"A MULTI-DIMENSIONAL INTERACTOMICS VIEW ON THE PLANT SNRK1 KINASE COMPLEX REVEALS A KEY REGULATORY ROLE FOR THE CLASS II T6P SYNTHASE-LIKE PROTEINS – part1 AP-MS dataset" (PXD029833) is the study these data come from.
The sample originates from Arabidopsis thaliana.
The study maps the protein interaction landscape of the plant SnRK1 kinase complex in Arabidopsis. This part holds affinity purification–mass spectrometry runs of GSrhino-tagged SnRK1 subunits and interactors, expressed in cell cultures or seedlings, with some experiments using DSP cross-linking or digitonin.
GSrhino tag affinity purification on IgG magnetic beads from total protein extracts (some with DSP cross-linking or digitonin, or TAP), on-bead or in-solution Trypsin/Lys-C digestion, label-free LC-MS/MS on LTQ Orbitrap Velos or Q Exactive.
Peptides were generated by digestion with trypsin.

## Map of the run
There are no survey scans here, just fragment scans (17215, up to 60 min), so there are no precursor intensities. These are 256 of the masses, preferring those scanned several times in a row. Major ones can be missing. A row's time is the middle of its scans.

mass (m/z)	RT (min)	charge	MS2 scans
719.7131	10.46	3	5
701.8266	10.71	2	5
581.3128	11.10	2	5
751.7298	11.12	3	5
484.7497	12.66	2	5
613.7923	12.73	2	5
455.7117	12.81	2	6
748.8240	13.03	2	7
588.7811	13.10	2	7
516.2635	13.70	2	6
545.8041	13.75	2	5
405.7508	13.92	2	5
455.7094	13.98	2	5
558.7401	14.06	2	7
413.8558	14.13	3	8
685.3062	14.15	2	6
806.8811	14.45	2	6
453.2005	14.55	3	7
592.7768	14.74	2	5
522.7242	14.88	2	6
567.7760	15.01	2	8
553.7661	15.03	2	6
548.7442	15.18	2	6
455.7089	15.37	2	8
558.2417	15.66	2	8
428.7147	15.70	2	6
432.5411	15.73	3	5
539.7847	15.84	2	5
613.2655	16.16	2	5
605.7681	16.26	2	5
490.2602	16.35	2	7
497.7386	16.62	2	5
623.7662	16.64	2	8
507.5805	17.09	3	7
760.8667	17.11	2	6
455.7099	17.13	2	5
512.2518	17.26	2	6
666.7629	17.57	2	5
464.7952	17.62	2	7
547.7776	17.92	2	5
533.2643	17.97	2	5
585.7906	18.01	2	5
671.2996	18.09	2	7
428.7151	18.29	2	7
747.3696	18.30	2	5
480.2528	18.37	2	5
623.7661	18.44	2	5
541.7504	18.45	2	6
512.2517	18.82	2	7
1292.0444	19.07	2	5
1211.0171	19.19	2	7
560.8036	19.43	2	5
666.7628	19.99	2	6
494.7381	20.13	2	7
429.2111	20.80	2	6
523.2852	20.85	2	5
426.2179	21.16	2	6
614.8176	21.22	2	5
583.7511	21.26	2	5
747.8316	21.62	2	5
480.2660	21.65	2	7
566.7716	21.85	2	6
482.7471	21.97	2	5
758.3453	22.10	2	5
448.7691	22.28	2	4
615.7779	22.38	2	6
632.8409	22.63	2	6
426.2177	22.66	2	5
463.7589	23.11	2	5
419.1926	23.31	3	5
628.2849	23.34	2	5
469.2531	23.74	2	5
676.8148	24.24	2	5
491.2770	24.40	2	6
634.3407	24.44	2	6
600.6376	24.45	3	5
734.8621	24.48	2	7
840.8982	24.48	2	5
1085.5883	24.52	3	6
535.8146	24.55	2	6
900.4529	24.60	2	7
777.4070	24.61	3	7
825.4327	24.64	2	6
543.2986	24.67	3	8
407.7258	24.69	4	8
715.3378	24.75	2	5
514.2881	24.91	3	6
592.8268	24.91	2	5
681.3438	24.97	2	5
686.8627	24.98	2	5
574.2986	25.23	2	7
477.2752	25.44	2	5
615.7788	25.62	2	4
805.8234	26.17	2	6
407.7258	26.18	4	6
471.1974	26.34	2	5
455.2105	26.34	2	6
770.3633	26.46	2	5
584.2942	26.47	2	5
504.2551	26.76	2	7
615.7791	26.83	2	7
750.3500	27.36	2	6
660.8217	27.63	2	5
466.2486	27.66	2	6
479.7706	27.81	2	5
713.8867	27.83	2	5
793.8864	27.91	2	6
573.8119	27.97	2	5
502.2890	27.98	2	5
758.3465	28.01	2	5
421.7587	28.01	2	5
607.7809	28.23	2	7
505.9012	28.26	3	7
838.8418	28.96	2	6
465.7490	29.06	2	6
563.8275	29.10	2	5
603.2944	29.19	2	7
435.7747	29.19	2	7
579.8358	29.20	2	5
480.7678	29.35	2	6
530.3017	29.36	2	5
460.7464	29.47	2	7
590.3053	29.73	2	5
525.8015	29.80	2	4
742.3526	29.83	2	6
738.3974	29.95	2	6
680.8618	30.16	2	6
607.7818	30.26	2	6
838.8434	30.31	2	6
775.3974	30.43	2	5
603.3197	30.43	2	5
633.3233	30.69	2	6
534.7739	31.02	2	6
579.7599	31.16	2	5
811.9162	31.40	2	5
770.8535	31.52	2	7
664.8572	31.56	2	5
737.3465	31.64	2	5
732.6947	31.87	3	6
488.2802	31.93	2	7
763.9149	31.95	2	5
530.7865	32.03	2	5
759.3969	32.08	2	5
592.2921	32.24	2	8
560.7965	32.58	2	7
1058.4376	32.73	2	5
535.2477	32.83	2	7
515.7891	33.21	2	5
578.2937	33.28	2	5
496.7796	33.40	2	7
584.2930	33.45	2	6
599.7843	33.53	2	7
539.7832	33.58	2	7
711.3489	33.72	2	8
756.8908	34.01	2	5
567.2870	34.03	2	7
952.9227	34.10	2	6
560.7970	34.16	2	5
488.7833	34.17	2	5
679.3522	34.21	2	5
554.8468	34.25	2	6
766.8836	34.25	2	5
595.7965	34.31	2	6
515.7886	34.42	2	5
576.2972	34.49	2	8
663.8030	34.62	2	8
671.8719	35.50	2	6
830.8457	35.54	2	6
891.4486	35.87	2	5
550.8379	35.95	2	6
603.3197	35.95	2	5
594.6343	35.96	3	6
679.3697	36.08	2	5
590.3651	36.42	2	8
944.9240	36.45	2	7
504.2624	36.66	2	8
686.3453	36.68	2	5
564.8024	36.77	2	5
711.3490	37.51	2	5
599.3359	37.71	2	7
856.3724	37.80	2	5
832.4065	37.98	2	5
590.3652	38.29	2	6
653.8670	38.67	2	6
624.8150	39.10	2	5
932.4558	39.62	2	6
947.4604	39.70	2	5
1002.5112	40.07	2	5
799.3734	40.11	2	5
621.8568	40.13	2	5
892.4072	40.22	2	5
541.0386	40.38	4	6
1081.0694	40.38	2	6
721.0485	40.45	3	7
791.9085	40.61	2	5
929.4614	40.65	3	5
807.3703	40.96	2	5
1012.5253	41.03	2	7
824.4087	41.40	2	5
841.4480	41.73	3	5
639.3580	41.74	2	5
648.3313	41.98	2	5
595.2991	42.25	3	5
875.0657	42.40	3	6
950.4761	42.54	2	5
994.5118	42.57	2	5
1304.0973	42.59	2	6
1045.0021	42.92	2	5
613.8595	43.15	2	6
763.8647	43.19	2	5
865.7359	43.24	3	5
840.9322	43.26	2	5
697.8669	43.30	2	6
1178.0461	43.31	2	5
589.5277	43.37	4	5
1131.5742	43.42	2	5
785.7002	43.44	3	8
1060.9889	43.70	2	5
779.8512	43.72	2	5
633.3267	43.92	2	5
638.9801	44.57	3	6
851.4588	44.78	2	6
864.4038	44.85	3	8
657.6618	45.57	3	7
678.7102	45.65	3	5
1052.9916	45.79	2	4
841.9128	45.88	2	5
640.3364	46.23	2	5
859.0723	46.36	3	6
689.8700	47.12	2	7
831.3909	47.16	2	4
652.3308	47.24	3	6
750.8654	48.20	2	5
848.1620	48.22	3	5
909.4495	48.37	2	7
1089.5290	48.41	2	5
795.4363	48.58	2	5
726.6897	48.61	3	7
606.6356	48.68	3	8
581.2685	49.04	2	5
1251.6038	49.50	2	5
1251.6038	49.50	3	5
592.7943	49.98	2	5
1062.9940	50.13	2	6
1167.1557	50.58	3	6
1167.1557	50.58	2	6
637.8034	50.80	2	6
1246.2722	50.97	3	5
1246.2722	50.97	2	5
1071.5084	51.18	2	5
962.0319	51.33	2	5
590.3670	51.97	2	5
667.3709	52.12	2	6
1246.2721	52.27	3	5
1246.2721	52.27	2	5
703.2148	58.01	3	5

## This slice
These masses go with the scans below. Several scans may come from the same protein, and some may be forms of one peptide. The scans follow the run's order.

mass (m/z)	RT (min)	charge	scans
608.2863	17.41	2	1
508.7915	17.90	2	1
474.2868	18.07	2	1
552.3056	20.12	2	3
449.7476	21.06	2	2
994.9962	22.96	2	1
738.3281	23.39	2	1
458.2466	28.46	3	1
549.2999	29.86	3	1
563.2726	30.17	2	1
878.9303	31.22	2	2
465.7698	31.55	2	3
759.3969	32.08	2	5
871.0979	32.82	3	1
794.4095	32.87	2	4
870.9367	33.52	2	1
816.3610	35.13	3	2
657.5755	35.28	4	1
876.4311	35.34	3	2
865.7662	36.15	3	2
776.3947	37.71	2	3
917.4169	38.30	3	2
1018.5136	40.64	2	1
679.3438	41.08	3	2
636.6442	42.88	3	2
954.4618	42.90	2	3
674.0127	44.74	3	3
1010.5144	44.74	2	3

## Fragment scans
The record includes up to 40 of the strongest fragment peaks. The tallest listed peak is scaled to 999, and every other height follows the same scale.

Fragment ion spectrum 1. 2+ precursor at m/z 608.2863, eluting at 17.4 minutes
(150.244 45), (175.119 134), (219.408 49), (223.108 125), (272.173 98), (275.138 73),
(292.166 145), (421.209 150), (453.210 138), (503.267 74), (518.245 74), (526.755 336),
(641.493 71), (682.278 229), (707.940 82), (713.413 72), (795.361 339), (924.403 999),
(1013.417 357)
Peak identities:
175.12  y1+
453.21  y3+
682.28  y5+
795.36  y6+
924.40  y7+
526.76  y8++
292.17  b2+
421.21  b3+
518.25  y8-NH3++
275.14  b2-NH3+
Best candidate: YKELNDYDR
Match confidence: 0.99
Protein: ISWI chromatin-remodeling complex ATPase CHR17 (CHR17, F4JY24) (or a close relative)

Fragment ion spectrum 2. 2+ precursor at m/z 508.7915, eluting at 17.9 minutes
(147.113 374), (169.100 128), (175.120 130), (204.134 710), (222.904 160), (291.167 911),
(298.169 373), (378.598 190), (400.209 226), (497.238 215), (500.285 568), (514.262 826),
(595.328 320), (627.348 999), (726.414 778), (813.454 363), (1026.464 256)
Peak identities:
147.11  y1+
204.13  y2+
291.17  y3+
514.26  b4+
627.35  b5+
726.41  b6+
813.45  b7+
497.24  b4-NH3+
Best candidate: IREDIVSGK
Match confidence: 0.99
Protein: Peptidyl-prolyl cis-trans isomerase Pin1 (PIN1, Q9SL42)

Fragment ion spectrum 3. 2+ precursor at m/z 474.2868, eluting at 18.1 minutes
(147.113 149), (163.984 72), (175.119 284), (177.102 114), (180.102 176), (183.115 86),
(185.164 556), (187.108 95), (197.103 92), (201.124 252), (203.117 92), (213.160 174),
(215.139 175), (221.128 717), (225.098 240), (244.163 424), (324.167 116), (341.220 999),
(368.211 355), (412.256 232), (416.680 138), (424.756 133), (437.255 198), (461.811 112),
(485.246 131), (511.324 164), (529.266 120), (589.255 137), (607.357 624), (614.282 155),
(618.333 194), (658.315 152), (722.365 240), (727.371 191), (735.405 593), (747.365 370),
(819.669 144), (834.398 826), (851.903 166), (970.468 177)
Peak identities:
147.11  y1+
244.16  y2+
341.22  y3+
412.26  y4+
511.32  y5+
368.21  y7++
424.76  y8++
213.16  b2+
437.26  b4+
607.36  b6+
185.16  a2+
183.12  internal-LS-H2O
197.10  internal-SH-CO
201.12  internal-LS
225.10  internal-SH
324.17  internal-SHV
Best candidate: VLSHVAPPK
Match confidence: 0.99
Protein: Probable ADP-ribosylation factor GTPase-activating protein AGD9 (AGD9, Q9FIQ0)

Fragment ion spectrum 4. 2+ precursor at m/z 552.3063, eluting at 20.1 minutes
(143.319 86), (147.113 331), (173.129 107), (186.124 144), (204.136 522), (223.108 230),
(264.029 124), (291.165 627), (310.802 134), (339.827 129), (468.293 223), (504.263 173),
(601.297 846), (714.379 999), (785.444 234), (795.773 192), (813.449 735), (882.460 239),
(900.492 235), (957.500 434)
Compared with scan 2, the neutral mass is about 87.03 Da heavier. The peaks in common include that scan's y1+, y2+ and y3+. Shifted by that mass: that scan's b4+ to 601.30 (b5+ here), b5+ to 714.38 (b6+ here), b6+ to 813.45 (b7+ here), b7+ to 900.49 (b8+ here).
Peak identities:
147.11  y1+
204.14  y2+
291.17  y3+
601.30  b5+
714.38  b6+
813.45  b7+
900.49  b8+
957.50  b9+
186.12  y2-H2O+
882.46  b8-H2O+
173.13  a2+
Best candidate: SIREDIVSGK
Match confidence: 0.99
Protein: Peptidyl-prolyl cis-trans isomerase Pin1 (PIN1, Q9SL42)

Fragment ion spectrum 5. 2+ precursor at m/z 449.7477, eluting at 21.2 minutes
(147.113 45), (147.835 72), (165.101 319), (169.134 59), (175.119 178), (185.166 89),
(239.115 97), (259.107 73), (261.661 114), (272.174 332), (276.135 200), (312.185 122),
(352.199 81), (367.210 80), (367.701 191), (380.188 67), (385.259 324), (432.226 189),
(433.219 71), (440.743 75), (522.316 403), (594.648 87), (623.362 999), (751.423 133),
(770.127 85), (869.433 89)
Peak identities:
175.12  y1+
272.17  y2+
385.26  y3+
522.32  y4+
261.66  y4++
623.36  y5+
312.19  y5++
751.42  y6+
276.14  b2+
367.21  y6-H2O++
367.70  y6-NH3++
259.11  b2-NH3+
440.74  precursor-H2O++
239.12  internal-TH
352.20  internal-THL
Best candidate: FQTHLPR
Match confidence: 0.99
Protein: SNF1-related protein kinase catalytic subunit alpha KIN11 (KIN11, P92958)

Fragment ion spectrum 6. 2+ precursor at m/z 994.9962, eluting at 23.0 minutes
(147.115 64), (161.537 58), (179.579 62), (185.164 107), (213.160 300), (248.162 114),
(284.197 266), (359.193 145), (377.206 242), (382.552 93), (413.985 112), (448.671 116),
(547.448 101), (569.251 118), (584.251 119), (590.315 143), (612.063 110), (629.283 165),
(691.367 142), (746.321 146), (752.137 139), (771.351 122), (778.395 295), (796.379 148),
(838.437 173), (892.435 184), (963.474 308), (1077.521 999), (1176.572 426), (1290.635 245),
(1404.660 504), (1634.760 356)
Peak identities:
147.12  y1+
248.16  y2+
377.21  y3+
590.32  y5+
691.37  y6+
778.40  y7+
892.44  y8+
963.47  y9+
1077.52  y10+
1176.57  y11+
1290.64  y12+
1404.66  y13+
1634.76  y15+
213.16  b2+
284.20  b3+
359.19  y3-H2O+
796.38  b8-NH3+
185.16  a2+
Best candidate: LVAATENNVNANSTNVETK
Match confidence: 0.99
Protein: Glycine-rich domain-containing protein 1 (C24_LOCUS8498, A0A5S9X0M6)

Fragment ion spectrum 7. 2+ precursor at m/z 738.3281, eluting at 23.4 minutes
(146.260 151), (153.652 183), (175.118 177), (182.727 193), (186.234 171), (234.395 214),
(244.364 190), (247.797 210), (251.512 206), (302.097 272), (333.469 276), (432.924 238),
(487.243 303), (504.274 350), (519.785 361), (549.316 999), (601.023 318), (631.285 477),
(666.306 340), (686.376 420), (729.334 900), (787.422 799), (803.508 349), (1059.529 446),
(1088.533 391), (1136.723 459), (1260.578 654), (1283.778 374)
Peak identities:
175.12  y1+
549.32  y4+
686.38  y5+
787.42  y6+
487.24  y8++
1088.53  y9+
1260.58  y11+
666.31  y12++
729.33  precursor-H2O++
302.10  internal-DGE
Best candidate: GSAGDDGETHFNLR
Match confidence: 0.99
Protein: SufE-like protein 1, chloroplastic/mitochondrial (SUFE1, Q84W65)

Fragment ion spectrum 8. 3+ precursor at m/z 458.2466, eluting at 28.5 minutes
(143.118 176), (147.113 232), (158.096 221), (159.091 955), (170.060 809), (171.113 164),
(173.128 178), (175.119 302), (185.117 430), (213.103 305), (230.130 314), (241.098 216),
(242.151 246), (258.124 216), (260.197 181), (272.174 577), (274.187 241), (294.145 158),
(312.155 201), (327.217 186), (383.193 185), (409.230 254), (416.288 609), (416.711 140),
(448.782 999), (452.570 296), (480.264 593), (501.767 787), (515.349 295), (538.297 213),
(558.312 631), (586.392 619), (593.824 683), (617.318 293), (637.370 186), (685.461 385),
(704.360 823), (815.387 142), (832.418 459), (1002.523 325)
Peak identities:
175.12  y1+
272.17  y2+
409.23  y3+
480.26  y4+
617.32  y5+
704.36  y6+
832.42  y7+
416.71  y7++
1002.52  y9+
501.77  y9++
558.31  y10++
593.82  y11++
258.12  b2+
815.39  y7-NH3+
230.13  a2+
452.57  precursor-NH3+++
143.12  internal-LG-CO
171.11  internal-LG
242.15  internal-LQ
159.09  W immonium
Best candidate: WALGLQSHAHPR
Match confidence: 0.99
Protein: SNF1-related protein kinase catalytic subunit alpha KIN11 (KIN11, P92958)

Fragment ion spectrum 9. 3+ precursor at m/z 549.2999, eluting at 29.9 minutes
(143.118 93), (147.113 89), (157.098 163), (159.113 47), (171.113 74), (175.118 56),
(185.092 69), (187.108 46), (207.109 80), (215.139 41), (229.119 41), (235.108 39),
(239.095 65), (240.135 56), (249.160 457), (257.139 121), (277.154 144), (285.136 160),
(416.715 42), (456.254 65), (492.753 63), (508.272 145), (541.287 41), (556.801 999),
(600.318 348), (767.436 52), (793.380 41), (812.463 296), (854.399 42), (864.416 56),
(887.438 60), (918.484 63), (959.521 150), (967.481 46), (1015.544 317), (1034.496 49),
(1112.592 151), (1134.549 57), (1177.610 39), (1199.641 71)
Peak identities:
147.11  y1+
918.48  y8+
1015.54  y9+
508.27  y9++
1112.59  y10+
556.80  y10++
1199.64  y11+
600.32  y11++
277.15  b2+
249.16  a2+
143.12  internal-AV-CO
157.10  internal-SP-CO
159.11  internal-VS-CO
171.11  internal-AV
185.09  internal-SP
187.11  internal-VS
229.12  internal-VE
Best candidate: YLAVSPPDTVEQAKK
Match confidence: 0.90
Protein: SNF1-related protein kinase catalytic subunit alpha KIN11 (KIN11, P92958)

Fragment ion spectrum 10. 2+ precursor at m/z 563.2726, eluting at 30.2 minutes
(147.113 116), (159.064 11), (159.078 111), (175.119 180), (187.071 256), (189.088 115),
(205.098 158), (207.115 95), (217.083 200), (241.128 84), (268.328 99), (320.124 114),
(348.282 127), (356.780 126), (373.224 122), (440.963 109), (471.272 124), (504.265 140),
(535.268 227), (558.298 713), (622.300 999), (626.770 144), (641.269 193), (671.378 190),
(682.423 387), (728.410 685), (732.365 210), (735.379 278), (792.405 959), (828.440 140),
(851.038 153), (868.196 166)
Peak identities:
175.12  y1+
535.27  y4+
622.30  y5+
735.38  y6+
792.41  y7+
187.07  b2+
558.30  y5-CH4SO+
728.41  y7-CH4SO+
159.08  a2+
320.12  internal-DFG
Best candidate: ADFGLSNVM[+15.9949]R
Match confidence: 0.99
Protein: SNF1-related protein kinase catalytic subunit alpha KIN11 (KIN11, P92958)

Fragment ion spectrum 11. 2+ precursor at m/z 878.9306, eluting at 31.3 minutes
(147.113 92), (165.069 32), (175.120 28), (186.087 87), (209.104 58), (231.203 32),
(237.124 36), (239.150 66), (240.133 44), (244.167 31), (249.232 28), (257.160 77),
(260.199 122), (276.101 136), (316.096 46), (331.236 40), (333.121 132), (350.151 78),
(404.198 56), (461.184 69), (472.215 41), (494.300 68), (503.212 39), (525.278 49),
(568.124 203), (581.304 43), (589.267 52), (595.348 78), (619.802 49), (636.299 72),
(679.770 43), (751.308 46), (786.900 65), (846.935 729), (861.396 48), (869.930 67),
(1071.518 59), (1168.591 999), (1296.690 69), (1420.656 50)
Peak identities:
147.11  y1+
260.20  y2+
331.24  y3+
494.30  y4+
595.35  y5+
1168.59  y10+
1296.69  y11+
186.09  b2+
333.12  b3+
461.18  b4+
316.10  b3-NH3+
525.28  b5-CH4SO+
846.94  precursor-CH4SO++
869.93  precursor-H2O++
257.16  internal-QK
276.10  internal-QM[+15.9949]
404.20  internal-M[+15.9949]QK
503.21  internal-PFEE
Best candidate: GQM[+15.9949]QKPFEEATYALK
Match confidence: 0.99
Protein: Peptidyl-prolyl cis-trans isomerase Pin1 (PIN1, Q9SL42)

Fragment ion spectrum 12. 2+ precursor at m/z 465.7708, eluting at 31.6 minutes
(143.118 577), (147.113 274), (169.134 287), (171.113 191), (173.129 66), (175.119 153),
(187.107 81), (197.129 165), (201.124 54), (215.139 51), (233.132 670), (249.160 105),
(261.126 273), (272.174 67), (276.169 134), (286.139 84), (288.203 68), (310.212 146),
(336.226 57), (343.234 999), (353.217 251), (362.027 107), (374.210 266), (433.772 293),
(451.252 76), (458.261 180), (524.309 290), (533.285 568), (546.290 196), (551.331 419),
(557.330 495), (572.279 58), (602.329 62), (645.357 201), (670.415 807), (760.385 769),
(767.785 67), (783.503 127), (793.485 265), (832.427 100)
Peak identities:
147.11  y1+
343.23  y3+
458.26  y4+
557.33  y5+
670.42  y6+
783.50  y7+
261.13  b2+
374.21  b3+
197.13  b2-CH4SO+
310.21  b3-CH4SO+
524.31  b5-CH4SO+
233.13  a2+
433.77  precursor-CH4SO++
Best candidate: M[+15.9949]LIVDPVK
Match confidence: 0.99
Protein: SNF1-related protein kinase catalytic subunit alpha KIN11 (KIN11, P92958)

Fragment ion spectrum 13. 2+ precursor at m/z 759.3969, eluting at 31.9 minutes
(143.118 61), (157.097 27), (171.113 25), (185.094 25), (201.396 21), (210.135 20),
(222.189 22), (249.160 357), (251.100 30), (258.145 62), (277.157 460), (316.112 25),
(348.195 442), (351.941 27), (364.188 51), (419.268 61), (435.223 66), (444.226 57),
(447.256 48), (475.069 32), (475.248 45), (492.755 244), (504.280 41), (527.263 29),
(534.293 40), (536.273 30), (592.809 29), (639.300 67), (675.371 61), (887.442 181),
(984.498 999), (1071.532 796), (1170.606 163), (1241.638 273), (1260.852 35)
Compared with scan 9, the neutral mass is about 128.10 Da lighter. Shared peaks include that scan's b2+. Shifted by that mass, divided by the ion's charge: scan 9's y9+ to 887.44 (y8+ here), y9++ to 444.23 (y8++ here), y10+ to 984.50 (y9+ here), y10++ to 492.76 (y9++ here), y11+ to 1071.53 (y10+ here).
Peak identities:
475.25  y4+
675.37  y6+
887.44  y8+
444.23  y8++
984.50  y9+
492.76  y9++
1071.53  y10+
536.27  y10++
1170.61  y11+
1241.64  y12+
277.16  b2+
348.20  b3+
447.26  b4+
534.29  b5+
435.22  y8-H2O++
527.26  y10-H2O++
249.16  a2+
419.27  a4+
143.12  internal-AV-CO
157.10  internal-SP-CO
171.11  internal-AV
185.09  internal-SP
258.15  internal-AVS
639.30  internal-PPDTVE
Best candidate: YLAVSPPDTVEQAK
Match confidence: 0.99
Protein: SNF1-related protein kinase catalytic subunit alpha KIN11 (KIN11, P92958)

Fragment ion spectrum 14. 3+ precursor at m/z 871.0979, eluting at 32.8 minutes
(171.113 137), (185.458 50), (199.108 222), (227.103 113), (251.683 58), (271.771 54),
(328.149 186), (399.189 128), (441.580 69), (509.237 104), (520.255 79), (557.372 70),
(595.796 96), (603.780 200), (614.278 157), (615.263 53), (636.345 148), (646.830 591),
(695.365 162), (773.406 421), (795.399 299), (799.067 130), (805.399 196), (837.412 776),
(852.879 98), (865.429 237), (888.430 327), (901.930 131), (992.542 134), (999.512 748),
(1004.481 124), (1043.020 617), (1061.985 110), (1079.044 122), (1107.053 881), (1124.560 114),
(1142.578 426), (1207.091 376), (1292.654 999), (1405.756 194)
Peak identities:
636.35  y6+
773.41  y7+
888.43  y8+
1124.56  y10+
1292.65  y12+
646.83  y12++
1405.76  y13+
999.51  y18++
1043.02  y19++
1107.05  y21++
1142.58  y22++
1207.09  y23++
837.41  y24+++
199.11  b2+
328.15  b3+
399.19  b4+
614.28  b7+
1004.48  b11+
603.78  b12++
795.40  y14-H2O++
509.24  b6-H2O+
171.11  a2+
865.43  precursor-NH3+++
227.10  internal-PE
520.26  internal-PAHVD
Best candidate: TPEAGASPVGHW[+15.9949]IPAHVDHYGLGAR
Match confidence: 0.70
Protein: SNF1-related protein kinase catalytic subunit alpha KIN11 (KIN11, P92958), if the peptide is right

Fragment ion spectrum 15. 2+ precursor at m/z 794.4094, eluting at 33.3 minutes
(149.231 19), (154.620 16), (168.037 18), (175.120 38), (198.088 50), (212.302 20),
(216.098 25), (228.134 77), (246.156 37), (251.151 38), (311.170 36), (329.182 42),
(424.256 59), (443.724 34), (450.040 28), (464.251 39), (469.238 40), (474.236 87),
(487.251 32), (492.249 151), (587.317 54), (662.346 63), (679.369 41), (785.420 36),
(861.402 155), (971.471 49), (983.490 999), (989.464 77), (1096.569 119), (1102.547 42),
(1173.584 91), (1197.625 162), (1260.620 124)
Peak identities:
175.12  y1+
246.16  y2+
662.35  y6+
443.72  y8++
983.49  y9+
1096.57  y10+
1197.63  y11+
228.13  b3+
492.25  b5+
474.24  b5-H2O+
587.32  b6-H2O+
464.25  a5+
251.15  internal-HL
Best candidate: GGIYTLPSHLSSEAR
Match confidence: 0.99
Protein: SNF1-related protein kinase catalytic subunit alpha KIN11 (KIN11, P92958)

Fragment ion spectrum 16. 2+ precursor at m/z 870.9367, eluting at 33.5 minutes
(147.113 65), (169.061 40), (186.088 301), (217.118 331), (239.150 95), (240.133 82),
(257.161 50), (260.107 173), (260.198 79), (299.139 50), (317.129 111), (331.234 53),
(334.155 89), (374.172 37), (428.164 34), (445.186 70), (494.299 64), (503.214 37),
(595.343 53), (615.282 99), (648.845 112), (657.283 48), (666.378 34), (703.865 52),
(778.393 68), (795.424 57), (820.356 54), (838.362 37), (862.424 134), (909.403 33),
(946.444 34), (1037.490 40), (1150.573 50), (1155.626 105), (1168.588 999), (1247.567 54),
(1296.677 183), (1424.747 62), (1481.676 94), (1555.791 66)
Compared with scan 11, the neutral mass is about 15.99 Da lighter. Shared peaks include scan 11's b2+, y1+, y2+, y3+, y4+, y5+, y10+ and y11+. Shifted by that mass: scan 11's b3+ to 317.13, b4+ to 445.19.
Peak identities:
147.11  y1+
260.20  y2+
331.23  y3+
494.30  y4+
595.34  y5+
666.38  y6+
795.42  y7+
1168.59  y10+
1296.68  y11+
648.85  y11++
1424.75  y12+
1555.79  y13+
778.39  y13++
186.09  b2+
317.13  b3+
445.19  b4+
946.44  b8+
1247.57  b11+
1481.68  b13+
1150.57  y10-H2O+
703.87  y12-H2O++
169.06  b2-NH3+
428.16  b4-NH3+
615.28  b11-H2O++
862.42  precursor-NH3++
257.16  internal-QK
260.11  internal-QM
374.17  internal-PFE
503.21  internal-PFEE
Best candidate: GQMQKPFEEATYALK
Match confidence: 0.99
Protein: Peptidyl-prolyl cis-trans isomerase Pin1 (PIN1, Q9SL42)

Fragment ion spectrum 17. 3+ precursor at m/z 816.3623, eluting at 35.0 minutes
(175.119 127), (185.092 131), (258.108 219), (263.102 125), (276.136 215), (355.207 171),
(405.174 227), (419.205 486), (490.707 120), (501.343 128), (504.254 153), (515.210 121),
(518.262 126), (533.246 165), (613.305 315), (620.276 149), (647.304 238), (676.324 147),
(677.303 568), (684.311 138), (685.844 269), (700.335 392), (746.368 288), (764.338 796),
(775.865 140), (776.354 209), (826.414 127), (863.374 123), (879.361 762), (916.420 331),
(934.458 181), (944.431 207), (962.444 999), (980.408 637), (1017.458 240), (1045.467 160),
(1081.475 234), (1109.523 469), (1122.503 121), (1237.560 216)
Peak identities:
175.12  y1+
419.21  y3+
533.25  y4+
620.28  y5+
677.30  y6+
764.34  y7+
879.36  y8+
980.41  y9+
490.71  y9++
1081.48  y10+
504.25  b5+
746.37  b7+
962.44  b9+
1109.52  b10+
1237.56  b11+
355.21  y3-CH4SO+
613.31  y6-CH4SO+
700.34  y7-CH4SO+
1017.46  y10-CH4SO+
944.43  b9-H2O+
185.09  internal-PS
258.11  internal-QE
405.17  internal-EFQ
518.26  internal-PSGYL
647.30  internal-PSGYLE
Best candidate: VPSGYLESEFQETTDSGSNPM[+15.9949]R
Match confidence: 0.99
Protein: SNF1-related protein kinase catalytic subunit alpha KIN11 (KIN11, P92958)

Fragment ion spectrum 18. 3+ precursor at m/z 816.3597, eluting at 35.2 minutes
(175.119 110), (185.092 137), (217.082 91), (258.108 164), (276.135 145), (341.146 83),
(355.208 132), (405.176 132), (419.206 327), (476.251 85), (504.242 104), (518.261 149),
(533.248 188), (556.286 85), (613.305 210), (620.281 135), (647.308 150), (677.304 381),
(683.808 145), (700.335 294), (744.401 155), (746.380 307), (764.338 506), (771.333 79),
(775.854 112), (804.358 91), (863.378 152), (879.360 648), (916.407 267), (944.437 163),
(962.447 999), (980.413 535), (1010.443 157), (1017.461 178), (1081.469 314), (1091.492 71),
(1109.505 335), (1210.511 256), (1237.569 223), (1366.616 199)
The same precursor as scan 17 and at about the same time. Shared peaks include scan 17's y3+, y4+, y5+, y6+, y7+, y8+, y9+ and y10+.
Peak identities:
175.12  y1+
419.21  y3+
533.25  y4+
620.28  y5+
677.30  y6+
764.34  y7+
879.36  y8+
980.41  y9+
1081.47  y10+
1210.51  y11+
504.24  b5+
746.38  b7+
962.45  b9+
1109.51  b10+
1237.57  b11+
1366.62  b12+
355.21  y3-CH4SO+
556.29  y5-CH4SO+
613.31  y6-CH4SO+
700.34  y7-CH4SO+
916.41  y9-CH4SO+
1017.46  y10-CH4SO+
944.44  b9-H2O+
1091.49  b10-H2O+
476.25  a5+
185.09  internal-PS
217.08  internal-ES
258.11  internal-QE
276.14  internal-FQ
405.18  internal-EFQ
518.26  internal-PSGYL
647.31  internal-PSGYLE
Best candidate: VPSGYLESEFQETTDSGSNPM[+15.9949]R
Match confidence: 0.98
Protein: SNF1-related protein kinase catalytic subunit alpha KIN11 (KIN11, P92958)

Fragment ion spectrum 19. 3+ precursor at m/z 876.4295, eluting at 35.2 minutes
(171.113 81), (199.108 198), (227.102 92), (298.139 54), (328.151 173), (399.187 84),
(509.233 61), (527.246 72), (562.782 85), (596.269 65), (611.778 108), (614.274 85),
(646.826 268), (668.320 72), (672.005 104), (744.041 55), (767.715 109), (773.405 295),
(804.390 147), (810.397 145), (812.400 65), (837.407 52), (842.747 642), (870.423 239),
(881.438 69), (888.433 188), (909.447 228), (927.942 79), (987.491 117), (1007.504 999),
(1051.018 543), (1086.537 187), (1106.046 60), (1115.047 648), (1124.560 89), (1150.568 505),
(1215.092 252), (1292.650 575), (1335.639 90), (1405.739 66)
Peak identities:
773.41  y7+
888.43  y8+
987.49  y9+
1124.56  y10+
562.78  y10++
1292.65  y12+
646.83  y12++
1405.74  y13+
812.40  y14++
909.45  y16++
1007.50  y18++
1051.02  y19++
1086.54  y20++
1115.05  y21++
1150.57  y22++
1215.09  y23++
842.75  y24+++
199.11  b2+
328.15  b3+
399.19  b4+
527.25  b6+
614.27  b7+
810.40  b9+
611.78  b12++
1335.64  b13+
668.32  b13++
870.42  b17++
927.94  b18++
1106.05  y21-H2O++
509.23  b6-H2O+
596.27  b7-H2O+
171.11  a2+
227.10  internal-PE
298.14  internal-PEA
Best candidate: TPEAGASPVGHW[+31.9898]IPAHVDHYGLGAR
Match confidence: 0.90
Protein: SNF1-related protein kinase catalytic subunit alpha KIN11 (KIN11, P92958)

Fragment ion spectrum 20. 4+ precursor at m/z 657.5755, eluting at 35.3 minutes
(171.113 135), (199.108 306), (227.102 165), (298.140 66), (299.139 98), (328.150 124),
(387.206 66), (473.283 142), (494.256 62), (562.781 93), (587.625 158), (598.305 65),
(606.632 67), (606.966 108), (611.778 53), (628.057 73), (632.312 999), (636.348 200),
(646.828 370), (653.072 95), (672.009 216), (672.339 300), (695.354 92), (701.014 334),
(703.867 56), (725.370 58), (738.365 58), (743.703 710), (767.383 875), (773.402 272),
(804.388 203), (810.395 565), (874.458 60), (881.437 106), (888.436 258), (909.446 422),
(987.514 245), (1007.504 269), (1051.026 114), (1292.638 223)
The same neutral mass as scan 19, at another charge and at about the same time. Shared peaks include scan 19's y8+, y9+, y10++, y12+, y12++, y16++, y18++ and y19++.
Peak identities:
473.28  y5+
636.35  y6+
773.40  y7+
387.21  y7++
888.44  y8+
987.51  y9+
494.26  y9++
562.78  y10++
598.31  y11++
1292.64  y12+
646.83  y12++
587.63  y15+++
909.45  y16++
606.63  y16+++
1007.50  y18++
672.01  y18+++
1051.03  y19++
701.01  y19+++
743.70  y21+++
767.38  y22+++
632.31  y24++++
199.11  b2+
328.15  b3+
810.40  b9+
611.78  b12++
171.11  a2+
653.07  precursor-H2O++++
227.10  internal-PE
298.14  internal-PEA
606.97  y16+++ iso1
672.34  y18+++ iso1
Best candidate: TPEAGASPVGHW[+31.9898]IPAHVDHYGLGAR
Match confidence: 0.85
Protein: SNF1-related protein kinase catalytic subunit alpha KIN11 (KIN11, P92958)

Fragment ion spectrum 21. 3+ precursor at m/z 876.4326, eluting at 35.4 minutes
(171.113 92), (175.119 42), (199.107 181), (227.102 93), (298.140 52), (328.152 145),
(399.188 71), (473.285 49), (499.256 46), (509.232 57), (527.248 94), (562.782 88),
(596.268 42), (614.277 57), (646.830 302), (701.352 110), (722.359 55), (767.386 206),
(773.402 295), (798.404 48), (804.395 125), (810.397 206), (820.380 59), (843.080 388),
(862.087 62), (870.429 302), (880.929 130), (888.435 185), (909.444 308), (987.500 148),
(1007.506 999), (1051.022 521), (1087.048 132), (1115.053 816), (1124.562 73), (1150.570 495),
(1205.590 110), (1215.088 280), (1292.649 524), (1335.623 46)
The same neutral mass as scan 20, at another charge and at about the same time. The peaks in common include scan 20's y9+, y10++, y12+, y12++, y16++, y18++, y19++ and y22+++.
Peak identities:
175.12  y1+
473.29  y5+
773.40  y7+
888.44  y8+
987.50  y9+
1124.56  y10+
562.78  y10++
1292.65  y12+
646.83  y12++
880.93  y15++
909.44  y16++
1007.51  y18++
1051.02  y19++
1115.05  y21++
1150.57  y22++
767.39  y22+++
1215.09  y23++
199.11  b2+
328.15  b3+
399.19  b4+
527.25  b6+
614.28  b7+
810.40  b9+
1335.62  b13+
870.43  b17++
509.23  b6-H2O+
596.27  b7-H2O+
171.11  a2+
227.10  internal-PE
298.14  internal-PEA
722.36  internal-PVGHW[+31.9898]I
Best candidate: TPEAGASPVGHW[+31.9898]IPAHVDHYGLGAR
Match confidence: 0.85
Protein: SNF1-related protein kinase catalytic subunit alpha KIN11 (KIN11, P92958)

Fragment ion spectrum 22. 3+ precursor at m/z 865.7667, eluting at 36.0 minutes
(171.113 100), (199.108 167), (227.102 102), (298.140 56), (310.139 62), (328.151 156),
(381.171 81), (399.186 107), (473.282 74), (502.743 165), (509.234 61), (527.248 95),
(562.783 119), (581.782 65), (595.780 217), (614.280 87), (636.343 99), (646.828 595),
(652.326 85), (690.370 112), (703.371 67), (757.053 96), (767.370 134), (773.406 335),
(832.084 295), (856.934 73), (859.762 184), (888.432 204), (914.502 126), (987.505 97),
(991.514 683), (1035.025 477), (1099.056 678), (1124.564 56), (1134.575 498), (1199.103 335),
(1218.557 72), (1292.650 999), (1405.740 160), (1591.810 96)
Compared with scan 19, the neutral mass is about 31.99 Da lighter. Recurring here: that scan's y7+, y8+, y9+, y10+, y10++, y12+, y12++ and y13+. Shifted by that mass, divided by the ion's charge: that scan's b12++ to 595.78, b13++ to 652.33, y18++ to 991.51, y19++ to 1035.03, y21++ to 1099.06.
Peak identities:
473.28  y5+
636.34  y6+
773.41  y7+
888.43  y8+
987.51  y9+
1124.56  y10+
562.78  y10++
1292.65  y12+
646.83  y12++
1405.74  y13+
703.37  y13++
1591.81  y14+
991.51  y18++
1035.03  y19++
1099.06  y21++
1134.58  y22++
1199.10  y23++
832.08  y24+++
199.11  b2+
328.15  b3+
399.19  b4+
527.25  b6+
614.28  b7+
502.74  b11++
595.78  b12++
652.33  b13++
310.14  b3-H2O+
381.17  b4-H2O+
509.23  b6-H2O+
171.11  a2+
859.76  precursor-H2O+++
227.10  internal-PE
298.14  internal-PEA
690.37  internal-PVGHWI
Best candidate: TPEAGASPVGHWIPAHVDHYGLGAR
Match confidence: 0.99
Protein: SNF1-related protein kinase catalytic subunit alpha KIN11 (KIN11, P92958)

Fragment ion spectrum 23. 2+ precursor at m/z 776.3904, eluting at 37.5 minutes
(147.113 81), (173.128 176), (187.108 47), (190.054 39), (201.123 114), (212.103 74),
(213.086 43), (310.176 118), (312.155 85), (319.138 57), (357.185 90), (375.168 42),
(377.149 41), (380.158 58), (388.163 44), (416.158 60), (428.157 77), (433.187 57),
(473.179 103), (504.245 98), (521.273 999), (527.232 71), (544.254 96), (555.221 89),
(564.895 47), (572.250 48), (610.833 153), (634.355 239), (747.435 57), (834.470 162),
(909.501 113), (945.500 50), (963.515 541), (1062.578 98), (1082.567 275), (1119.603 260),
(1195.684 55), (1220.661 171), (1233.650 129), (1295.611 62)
Peak identities:
147.11  y1+
310.18  y2+
521.27  y4+
634.36  y5+
747.44  y6+
834.47  y7+
963.52  y8+
1062.58  y9+
1119.60  y10+
1233.65  y11+
319.14  b3+
433.19  b4+
504.25  y4-NH3+
945.50  y8-H2O+
416.16  b4-NH3+
473.18  b5-NH3+
572.25  b6-NH3+
173.13  internal-SI-CO
201.12  internal-SI
212.10  internal-PN
375.17  internal-PNY
Best candidate: FGNNGVESILPNYK
Match confidence: 0.99
Protein: SNF1-related protein kinase catalytic subunit alpha KIN11 (KIN11, P92958)

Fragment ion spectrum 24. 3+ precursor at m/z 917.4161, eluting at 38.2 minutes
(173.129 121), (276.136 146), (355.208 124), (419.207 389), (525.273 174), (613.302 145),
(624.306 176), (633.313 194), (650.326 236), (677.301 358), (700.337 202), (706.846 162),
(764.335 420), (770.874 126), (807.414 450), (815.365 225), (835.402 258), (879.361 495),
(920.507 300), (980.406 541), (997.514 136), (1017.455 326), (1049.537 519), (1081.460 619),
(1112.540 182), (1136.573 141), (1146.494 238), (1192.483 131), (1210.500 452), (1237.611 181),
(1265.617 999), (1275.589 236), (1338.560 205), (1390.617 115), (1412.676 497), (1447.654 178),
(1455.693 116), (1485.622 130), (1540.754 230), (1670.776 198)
Compared with scan 17, this peptide measures about 303.16 Da heavier. Shared peaks include scan 17's y3+, y6+, y7+, y8+, y9+ and y10+. Moved by the same mass: that scan's b5+ to 807.41 (b7+ here), b7+ to 1049.54 (b9+ here), b9+ to 1265.62 (b11+ here), b10+ to 1412.68 (b12+ here), b11+ to 1540.75 (b13+ here).
Peak identities:
419.21  y3+
677.30  y6+
764.34  y7+
879.36  y8+
980.41  y9+
1081.46  y10+
1210.50  y11+
1338.56  y12+
1485.62  y13+
807.41  b7+
920.51  b8+
1049.54  b9+
525.27  b9++
1136.57  b10+
1265.62  b11+
633.31  b11++
1412.68  b12+
706.85  b12++
1540.75  b13+
770.87  b13++
835.40  b14++
355.21  y3-CH4SO+
613.30  y6-CH4SO+
700.34  y7-CH4SO+
815.37  y8-CH4SO+
1017.46  y10-CH4SO+
1146.49  y11-CH4SO+
1192.48  y11-H2O+
624.31  b11-H2O++
276.14  internal-FQ
Best candidate: FRVPSGYLESEFQETTDSGSNPM[+15.9949]R
Match confidence: 0.99
Protein: SNF1-related protein kinase catalytic subunit alpha KIN11 (KIN11, P92958)

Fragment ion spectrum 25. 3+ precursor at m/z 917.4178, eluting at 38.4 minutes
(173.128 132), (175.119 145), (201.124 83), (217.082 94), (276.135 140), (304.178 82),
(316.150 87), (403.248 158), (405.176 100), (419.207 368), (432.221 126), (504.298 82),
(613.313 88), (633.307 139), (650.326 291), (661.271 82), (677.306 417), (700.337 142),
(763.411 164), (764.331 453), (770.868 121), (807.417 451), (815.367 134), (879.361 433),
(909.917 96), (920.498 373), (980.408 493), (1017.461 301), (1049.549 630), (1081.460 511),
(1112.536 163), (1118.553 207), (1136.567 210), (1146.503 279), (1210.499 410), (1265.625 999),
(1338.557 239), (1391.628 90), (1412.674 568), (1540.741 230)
Same precursor as scan 24 and at about the same time. Recurring here: scan 24's y3+, y6+, y7+, y8+, y9+, y10+, y11+ and y12+.
Peak identities:
175.12  y1+
419.21  y3+
677.31  y6+
764.33  y7+
879.36  y8+
980.41  y9+
1081.46  y10+
1210.50  y11+
1338.56  y12+
304.18  b2+
403.25  b3+
807.42  b7+
920.50  b8+
1049.55  b9+
1136.57  b10+
1265.63  b11+
633.31  b11++
1412.67  b12+
1540.74  b13+
770.87  b13++
700.34  y7-CH4SO+
815.37  y8-CH4SO+
1017.46  y10-CH4SO+
1146.50  y11-CH4SO+
661.27  y12-NH3++
1118.55  b10-H2O+
217.08  internal-ES
276.14  internal-FQ
405.18  internal-EFQ
Best candidate: FRVPSGYLESEFQETTDSGSNPM[+15.9949]R
Match confidence: 0.99
Protein: SNF1-related protein kinase catalytic subunit alpha KIN11 (KIN11, P92958)

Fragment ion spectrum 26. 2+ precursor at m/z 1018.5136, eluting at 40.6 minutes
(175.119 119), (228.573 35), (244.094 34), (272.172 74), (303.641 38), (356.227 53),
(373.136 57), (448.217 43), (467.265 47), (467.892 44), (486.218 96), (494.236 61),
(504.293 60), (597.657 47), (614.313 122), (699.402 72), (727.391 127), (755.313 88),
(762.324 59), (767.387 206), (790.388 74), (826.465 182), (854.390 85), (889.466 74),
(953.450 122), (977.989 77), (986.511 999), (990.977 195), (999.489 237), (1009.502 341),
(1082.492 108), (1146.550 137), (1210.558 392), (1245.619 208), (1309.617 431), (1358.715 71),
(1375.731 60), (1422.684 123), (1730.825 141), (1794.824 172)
Peak identities:
175.12  y1+
494.24  y4+
755.31  y6+
953.45  y8+
1082.49  y9+
1210.56  y10+
1309.62  y11+
1794.82  y15+
356.23  b3+
614.31  b5+
727.39  b6+
826.47  b7+
790.39  y7-CH4SO+
1146.55  y10-CH4SO+
1245.62  y11-CH4SO+
1730.83  y15-CH4SO+
467.27  b4-H2O+
699.40  a6+
986.51  precursor-CH4SO++
1009.50  precursor-H2O++
244.09  internal-NE
373.14  internal-NEE
486.22  internal-INEE
Best candidate: KINEEIVQEVVNM[+15.9949]GFDR
Match confidence: 0.99
Protein: SNF1-related protein kinase catalytic subunit alpha KIN11 (KIN11, P92958)

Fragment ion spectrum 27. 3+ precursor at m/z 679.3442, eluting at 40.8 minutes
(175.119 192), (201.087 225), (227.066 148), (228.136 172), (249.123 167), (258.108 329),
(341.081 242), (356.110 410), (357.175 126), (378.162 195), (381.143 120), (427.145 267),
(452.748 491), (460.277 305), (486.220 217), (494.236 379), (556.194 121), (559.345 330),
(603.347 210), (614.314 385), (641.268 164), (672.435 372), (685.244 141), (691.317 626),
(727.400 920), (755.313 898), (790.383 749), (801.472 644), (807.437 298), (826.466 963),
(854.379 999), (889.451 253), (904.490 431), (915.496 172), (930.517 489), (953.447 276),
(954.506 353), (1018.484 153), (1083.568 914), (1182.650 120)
The same neutral mass as scan 26, at another charge and at about the same time. Recurring here: that scan's b5+, b6+, b7+, y1+, y4+, y6+ and y8+.
Peak identities:
175.12  y1+
494.24  y4+
641.27  y5+
755.31  y6+
378.16  y6++
854.38  y7+
953.45  y8+
614.31  b5+
727.40  b6+
826.47  b7+
1083.57  b9+
1182.65  b10+
691.32  y6-CH4SO+
790.38  y7-CH4SO+
889.45  y8-CH4SO+
228.14  internal-IN
258.11  internal-QE
357.18  internal-INE
486.22  internal-INEE
Best candidate: KINEEIVQEVVNM[+15.9949]GFDR
Match confidence: 0.99
Protein: SNF1-related protein kinase catalytic subunit alpha KIN11 (KIN11, P92958)

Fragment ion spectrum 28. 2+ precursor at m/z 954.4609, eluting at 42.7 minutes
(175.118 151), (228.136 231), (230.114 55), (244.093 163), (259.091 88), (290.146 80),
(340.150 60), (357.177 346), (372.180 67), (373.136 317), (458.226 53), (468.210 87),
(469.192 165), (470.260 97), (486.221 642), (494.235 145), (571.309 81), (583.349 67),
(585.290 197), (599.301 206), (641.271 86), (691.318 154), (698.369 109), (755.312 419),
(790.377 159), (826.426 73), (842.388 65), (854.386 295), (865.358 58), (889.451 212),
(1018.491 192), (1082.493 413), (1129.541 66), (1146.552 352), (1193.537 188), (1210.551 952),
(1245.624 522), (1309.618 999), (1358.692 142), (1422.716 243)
Relative to scan 27, the neutral mass is about 128.10 Da lighter. The peaks in common include scan 27's y1+, y4+, y5+, y6+ and y7+. Shifted by that mass: that scan's b5+ to 486.22 (b4+ here), b6+ to 599.30 (b5+ here), b7+ to 698.37 (b6+ here).
Peak identities:
175.12  y1+
290.15  y2+
494.24  y4+
641.27  y5+
755.31  y6+
854.39  y7+
1082.49  y9+
1210.55  y10+
1309.62  y11+
1422.72  y12+
228.14  b2+
357.18  b3+
486.22  b4+
599.30  b5+
698.37  b6+
826.43  b7+
691.32  y6-CH4SO+
889.45  y8-CH4SO+
1018.49  y9-CH4SO+
1146.55  y10-CH4SO+
1193.54  y10-NH3+
1245.62  y11-CH4SO+
340.15  b3-NH3+
468.21  b4-H2O+
469.19  b4-NH3+
458.23  a4+
571.31  a5+
244.09  internal-NE
259.09  internal-EE
373.14  internal-NEE
470.26  internal-EIVQ
Best candidate: INEEIVQEVVNM[+15.9949]GFDR
Match confidence: 0.99
Protein: SNF1-related protein kinase catalytic subunit alpha KIN11 (KIN11, P92958)

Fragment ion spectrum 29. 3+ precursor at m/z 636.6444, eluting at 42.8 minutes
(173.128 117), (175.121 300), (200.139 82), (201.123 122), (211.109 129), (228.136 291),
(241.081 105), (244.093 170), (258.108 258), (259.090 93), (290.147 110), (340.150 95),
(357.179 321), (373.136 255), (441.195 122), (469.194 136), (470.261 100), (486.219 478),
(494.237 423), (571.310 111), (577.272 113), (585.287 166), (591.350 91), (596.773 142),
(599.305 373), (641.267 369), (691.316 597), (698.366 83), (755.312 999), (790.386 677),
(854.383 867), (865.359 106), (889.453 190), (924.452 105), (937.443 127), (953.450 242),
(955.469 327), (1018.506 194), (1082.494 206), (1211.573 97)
The same neutral mass as scan 28, in a different charge state and at about the same time. The peaks in common include that scan's b6+, y1+, y2+, y4+, y5+, y6+, y7+ and y9+.
Peak identities:
175.12  y1+
290.15  y2+
494.24  y4+
641.27  y5+
755.31  y6+
854.38  y7+
953.45  y8+
1082.49  y9+
228.14  b2+
357.18  b3+
486.22  b4+
599.31  b5+
698.37  b6+
955.47  b8+
577.27  y5-CH4SO+
691.32  y6-CH4SO+
790.39  y7-CH4SO+
889.45  y8-CH4SO+
596.77  y10-H2O++
211.11  b2-NH3+
340.15  b3-NH3+
469.19  b4-NH3+
200.14  a2+
571.31  a5+
244.09  internal-NE
258.11  internal-QE
373.14  internal-NEE
470.26  internal-EIVQ
Best candidate: INEEIVQEVVNM[+15.9949]GFDR
Match confidence: 0.99
Protein: SNF1-related protein kinase catalytic subunit alpha KIN11 (KIN11, P92958)

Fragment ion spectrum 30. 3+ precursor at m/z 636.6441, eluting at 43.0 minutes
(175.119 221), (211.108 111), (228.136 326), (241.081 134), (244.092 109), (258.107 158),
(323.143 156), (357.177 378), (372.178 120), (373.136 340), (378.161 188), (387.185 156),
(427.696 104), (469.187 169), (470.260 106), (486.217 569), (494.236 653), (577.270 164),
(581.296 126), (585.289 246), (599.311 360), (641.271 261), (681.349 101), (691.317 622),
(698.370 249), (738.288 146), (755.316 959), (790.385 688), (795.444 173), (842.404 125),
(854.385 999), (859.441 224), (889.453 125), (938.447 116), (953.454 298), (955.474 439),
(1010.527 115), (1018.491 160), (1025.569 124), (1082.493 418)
The same precursor as scan 29 and at about the same time. Recurring here: scan 29's b8+, y1+, y4+, y5+, y6+, y7+, y8+ and y9+.
Peak identities:
175.12  y1+
494.24  y4+
641.27  y5+
755.32  y6+
378.16  y6++
854.39  y7+
427.70  y7++
953.45  y8+
1082.49  y9+
228.14  b2+
357.18  b3+
486.22  b4+
698.37  b6+
955.47  b8+
577.27  y5-CH4SO+
691.32  y6-CH4SO+
738.29  y6-NH3+
790.39  y7-CH4SO+
889.45  y8-CH4SO+
1018.49  y9-CH4SO+
211.11  b2-NH3+
581.30  b5-H2O+
681.35  b6-NH3+
938.45  b8-NH3+
244.09  internal-NE
258.11  internal-QE
372.18  internal-EEI
373.14  internal-NEE
470.26  internal-EIVQ
Best candidate: INEEIVQEVVNM[+15.9949]GFDR
Match confidence: 0.99
Protein: SNF1-related protein kinase catalytic subunit alpha KIN11 (KIN11, P92958)

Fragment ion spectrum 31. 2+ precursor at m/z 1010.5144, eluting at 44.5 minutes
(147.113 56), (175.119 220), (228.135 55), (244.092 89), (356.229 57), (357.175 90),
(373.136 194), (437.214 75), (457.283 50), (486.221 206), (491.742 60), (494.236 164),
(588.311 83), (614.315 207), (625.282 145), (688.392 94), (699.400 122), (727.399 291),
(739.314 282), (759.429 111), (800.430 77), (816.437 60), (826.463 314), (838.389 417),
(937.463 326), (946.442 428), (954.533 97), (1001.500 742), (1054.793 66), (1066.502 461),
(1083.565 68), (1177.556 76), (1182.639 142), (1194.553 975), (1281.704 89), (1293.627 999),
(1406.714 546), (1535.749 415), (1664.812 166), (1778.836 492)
Against scan 27, the neutral mass is about 16.00 Da lighter. The peaks in common include scan 27's b5+, b6+, b7+, b9+, b10+, y1+ and y4+. Shifted by that mass: scan 27's y5+ to 625.28, y6+ to 739.31, y7+ to 838.39, y8+ to 937.46.
Peak identities:
175.12  y1+
437.21  y3+
494.24  y4+
625.28  y5+
739.31  y6+
838.39  y7+
937.46  y8+
1066.50  y9+
1194.55  y10+
1293.63  y11+
1406.71  y12+
1535.75  y13+
1664.81  y14+
1778.84  y15+
356.23  b3+
614.32  b5+
727.40  b6+
826.46  b7+
954.53  b8+
1083.57  b9+
1182.64  b10+
1281.70  b11+
699.40  a6+
1001.50  precursor-H2O++
228.14  internal-IN
244.09  internal-NE
357.18  internal-INE
373.14  internal-NEE
486.22  internal-INEE
Best candidate: KINEEIVQEVVNMGFDR
Match confidence: 0.99
Protein: SNF1-related protein kinase catalytic subunit alpha KIN11 (KIN11, P92958)

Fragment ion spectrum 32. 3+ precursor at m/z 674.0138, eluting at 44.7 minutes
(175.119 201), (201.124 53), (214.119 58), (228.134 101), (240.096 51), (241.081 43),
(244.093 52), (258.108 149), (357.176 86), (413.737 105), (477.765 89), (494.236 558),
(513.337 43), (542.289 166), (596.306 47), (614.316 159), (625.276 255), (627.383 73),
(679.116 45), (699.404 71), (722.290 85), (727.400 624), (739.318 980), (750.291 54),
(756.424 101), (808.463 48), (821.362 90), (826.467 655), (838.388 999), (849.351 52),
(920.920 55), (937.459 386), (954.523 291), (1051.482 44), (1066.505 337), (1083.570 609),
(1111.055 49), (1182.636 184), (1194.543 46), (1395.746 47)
The same neutral mass as scan 31, in a different charge state and at about the same time. Recurring here: scan 31's b10+, y1+, y4+, y5+, y6+, y7+, y8+ and y9+.
Peak identities:
175.12  y1+
494.24  y4+
625.28  y5+
739.32  y6+
838.39  y7+
937.46  y8+
1066.51  y9+
614.32  b5+
727.40  b6+
826.47  b7+
413.74  b7++
954.52  b8+
477.77  b8++
1083.57  b9+
542.29  b9++
1182.64  b10+
1395.75  b12+
722.29  y6-NH3+
821.36  y7-NH3+
596.31  b5-H2O+
808.46  b7-H2O+
699.40  a6+
214.12  internal-VN
228.13  internal-IN
240.10  internal-QE-H2O
244.09  internal-NE
258.11  internal-QE
357.18  internal-INE
Best candidate: KINEEIVQEVVNMGFDR
Match confidence: 0.99
Protein: SNF1-related protein kinase catalytic subunit alpha KIN11 (KIN11, P92958)

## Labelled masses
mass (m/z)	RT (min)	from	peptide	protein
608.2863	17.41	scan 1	YKELNDYDR	CHR17 (or a close relative)
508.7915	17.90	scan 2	IREDIVSGK	PIN1
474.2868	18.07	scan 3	VLSHVAPPK	AGD9
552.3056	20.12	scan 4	SIREDIVSGK	PIN1
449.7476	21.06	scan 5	FQTHLPR	KIN11
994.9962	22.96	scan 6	LVAATENNVNANSTNVETK	Glycine-rich domain-containing protein 1 (A0A5S9X0M6)
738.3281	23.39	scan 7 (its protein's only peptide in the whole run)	GSAGDDGETHFNLR	SUFE1 (rests on one peptide)
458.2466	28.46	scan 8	WALGLQSHAHPR	KIN11
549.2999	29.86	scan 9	YLAVSPPDTVEQAKK	KIN11
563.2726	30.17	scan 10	ADFGLSNVM[+15.9949]R	KIN11
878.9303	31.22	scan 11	GQM[+15.9949]QKPFEEATYALK	PIN1
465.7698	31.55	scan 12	M[+15.9949]LIVDPVK	KIN11
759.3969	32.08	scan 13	YLAVSPPDTVEQAK	KIN11
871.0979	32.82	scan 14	TPEAGASPVGHW[+15.9949]IPAHVDHYGLGAR (uncertain)	KIN11, if the peptide is right
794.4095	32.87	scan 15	GGIYTLPSHLSSEAR	KIN11
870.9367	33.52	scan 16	GQMQKPFEEATYALK	PIN1
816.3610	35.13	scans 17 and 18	VPSGYLESEFQETTDSGSNPM[+15.9949]R	KIN11
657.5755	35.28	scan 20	TPEAGASPVGHW[+31.9898]IPAHVDHYGLGAR	KIN11
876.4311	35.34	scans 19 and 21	TPEAGASPVGHW[+31.9898]IPAHVDHYGLGAR	KIN11
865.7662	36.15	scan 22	TPEAGASPVGHWIPAHVDHYGLGAR	KIN11
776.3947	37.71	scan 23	FGNNGVESILPNYK	KIN11
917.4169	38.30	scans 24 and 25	FRVPSGYLESEFQETTDSGSNPM[+15.9949]R	KIN11
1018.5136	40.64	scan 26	KINEEIVQEVVNM[+15.9949]GFDR	KIN11
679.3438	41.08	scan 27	KINEEIVQEVVNM[+15.9949]GFDR	KIN11
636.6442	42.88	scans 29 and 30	INEEIVQEVVNM[+15.9949]GFDR	KIN11
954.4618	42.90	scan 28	INEEIVQEVVNM[+15.9949]GFDR	KIN11
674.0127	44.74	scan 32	KINEEIVQEVVNMGFDR	KIN11
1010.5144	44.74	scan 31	KINEEIVQEVVNMGFDR	KIN11

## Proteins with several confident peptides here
- Scans 2, 4, 11 and 16: 3 peptides of Peptidyl-prolyl cis-trans isomerase Pin1 (PIN1, Q9SL42). These scans cover residues 47-56 and 84-98 of its 119 residues.
- Scans 5, 8, 9, 10, 12, 13, 15, 17, 18, 19, 20, 21, 22, 23, 24, 25, 26, 27, 28, 29, 30, 31 and 32: 13 peptides of SNF1-related protein kinase catalytic subunit alpha KIN11 (KIN11, P92958). These scans cover residues 8-21, 160-169, 232-246, 252-259, 272-309, 336-384 and 393-404 of its 512 residues. Scan 14 may belong here too.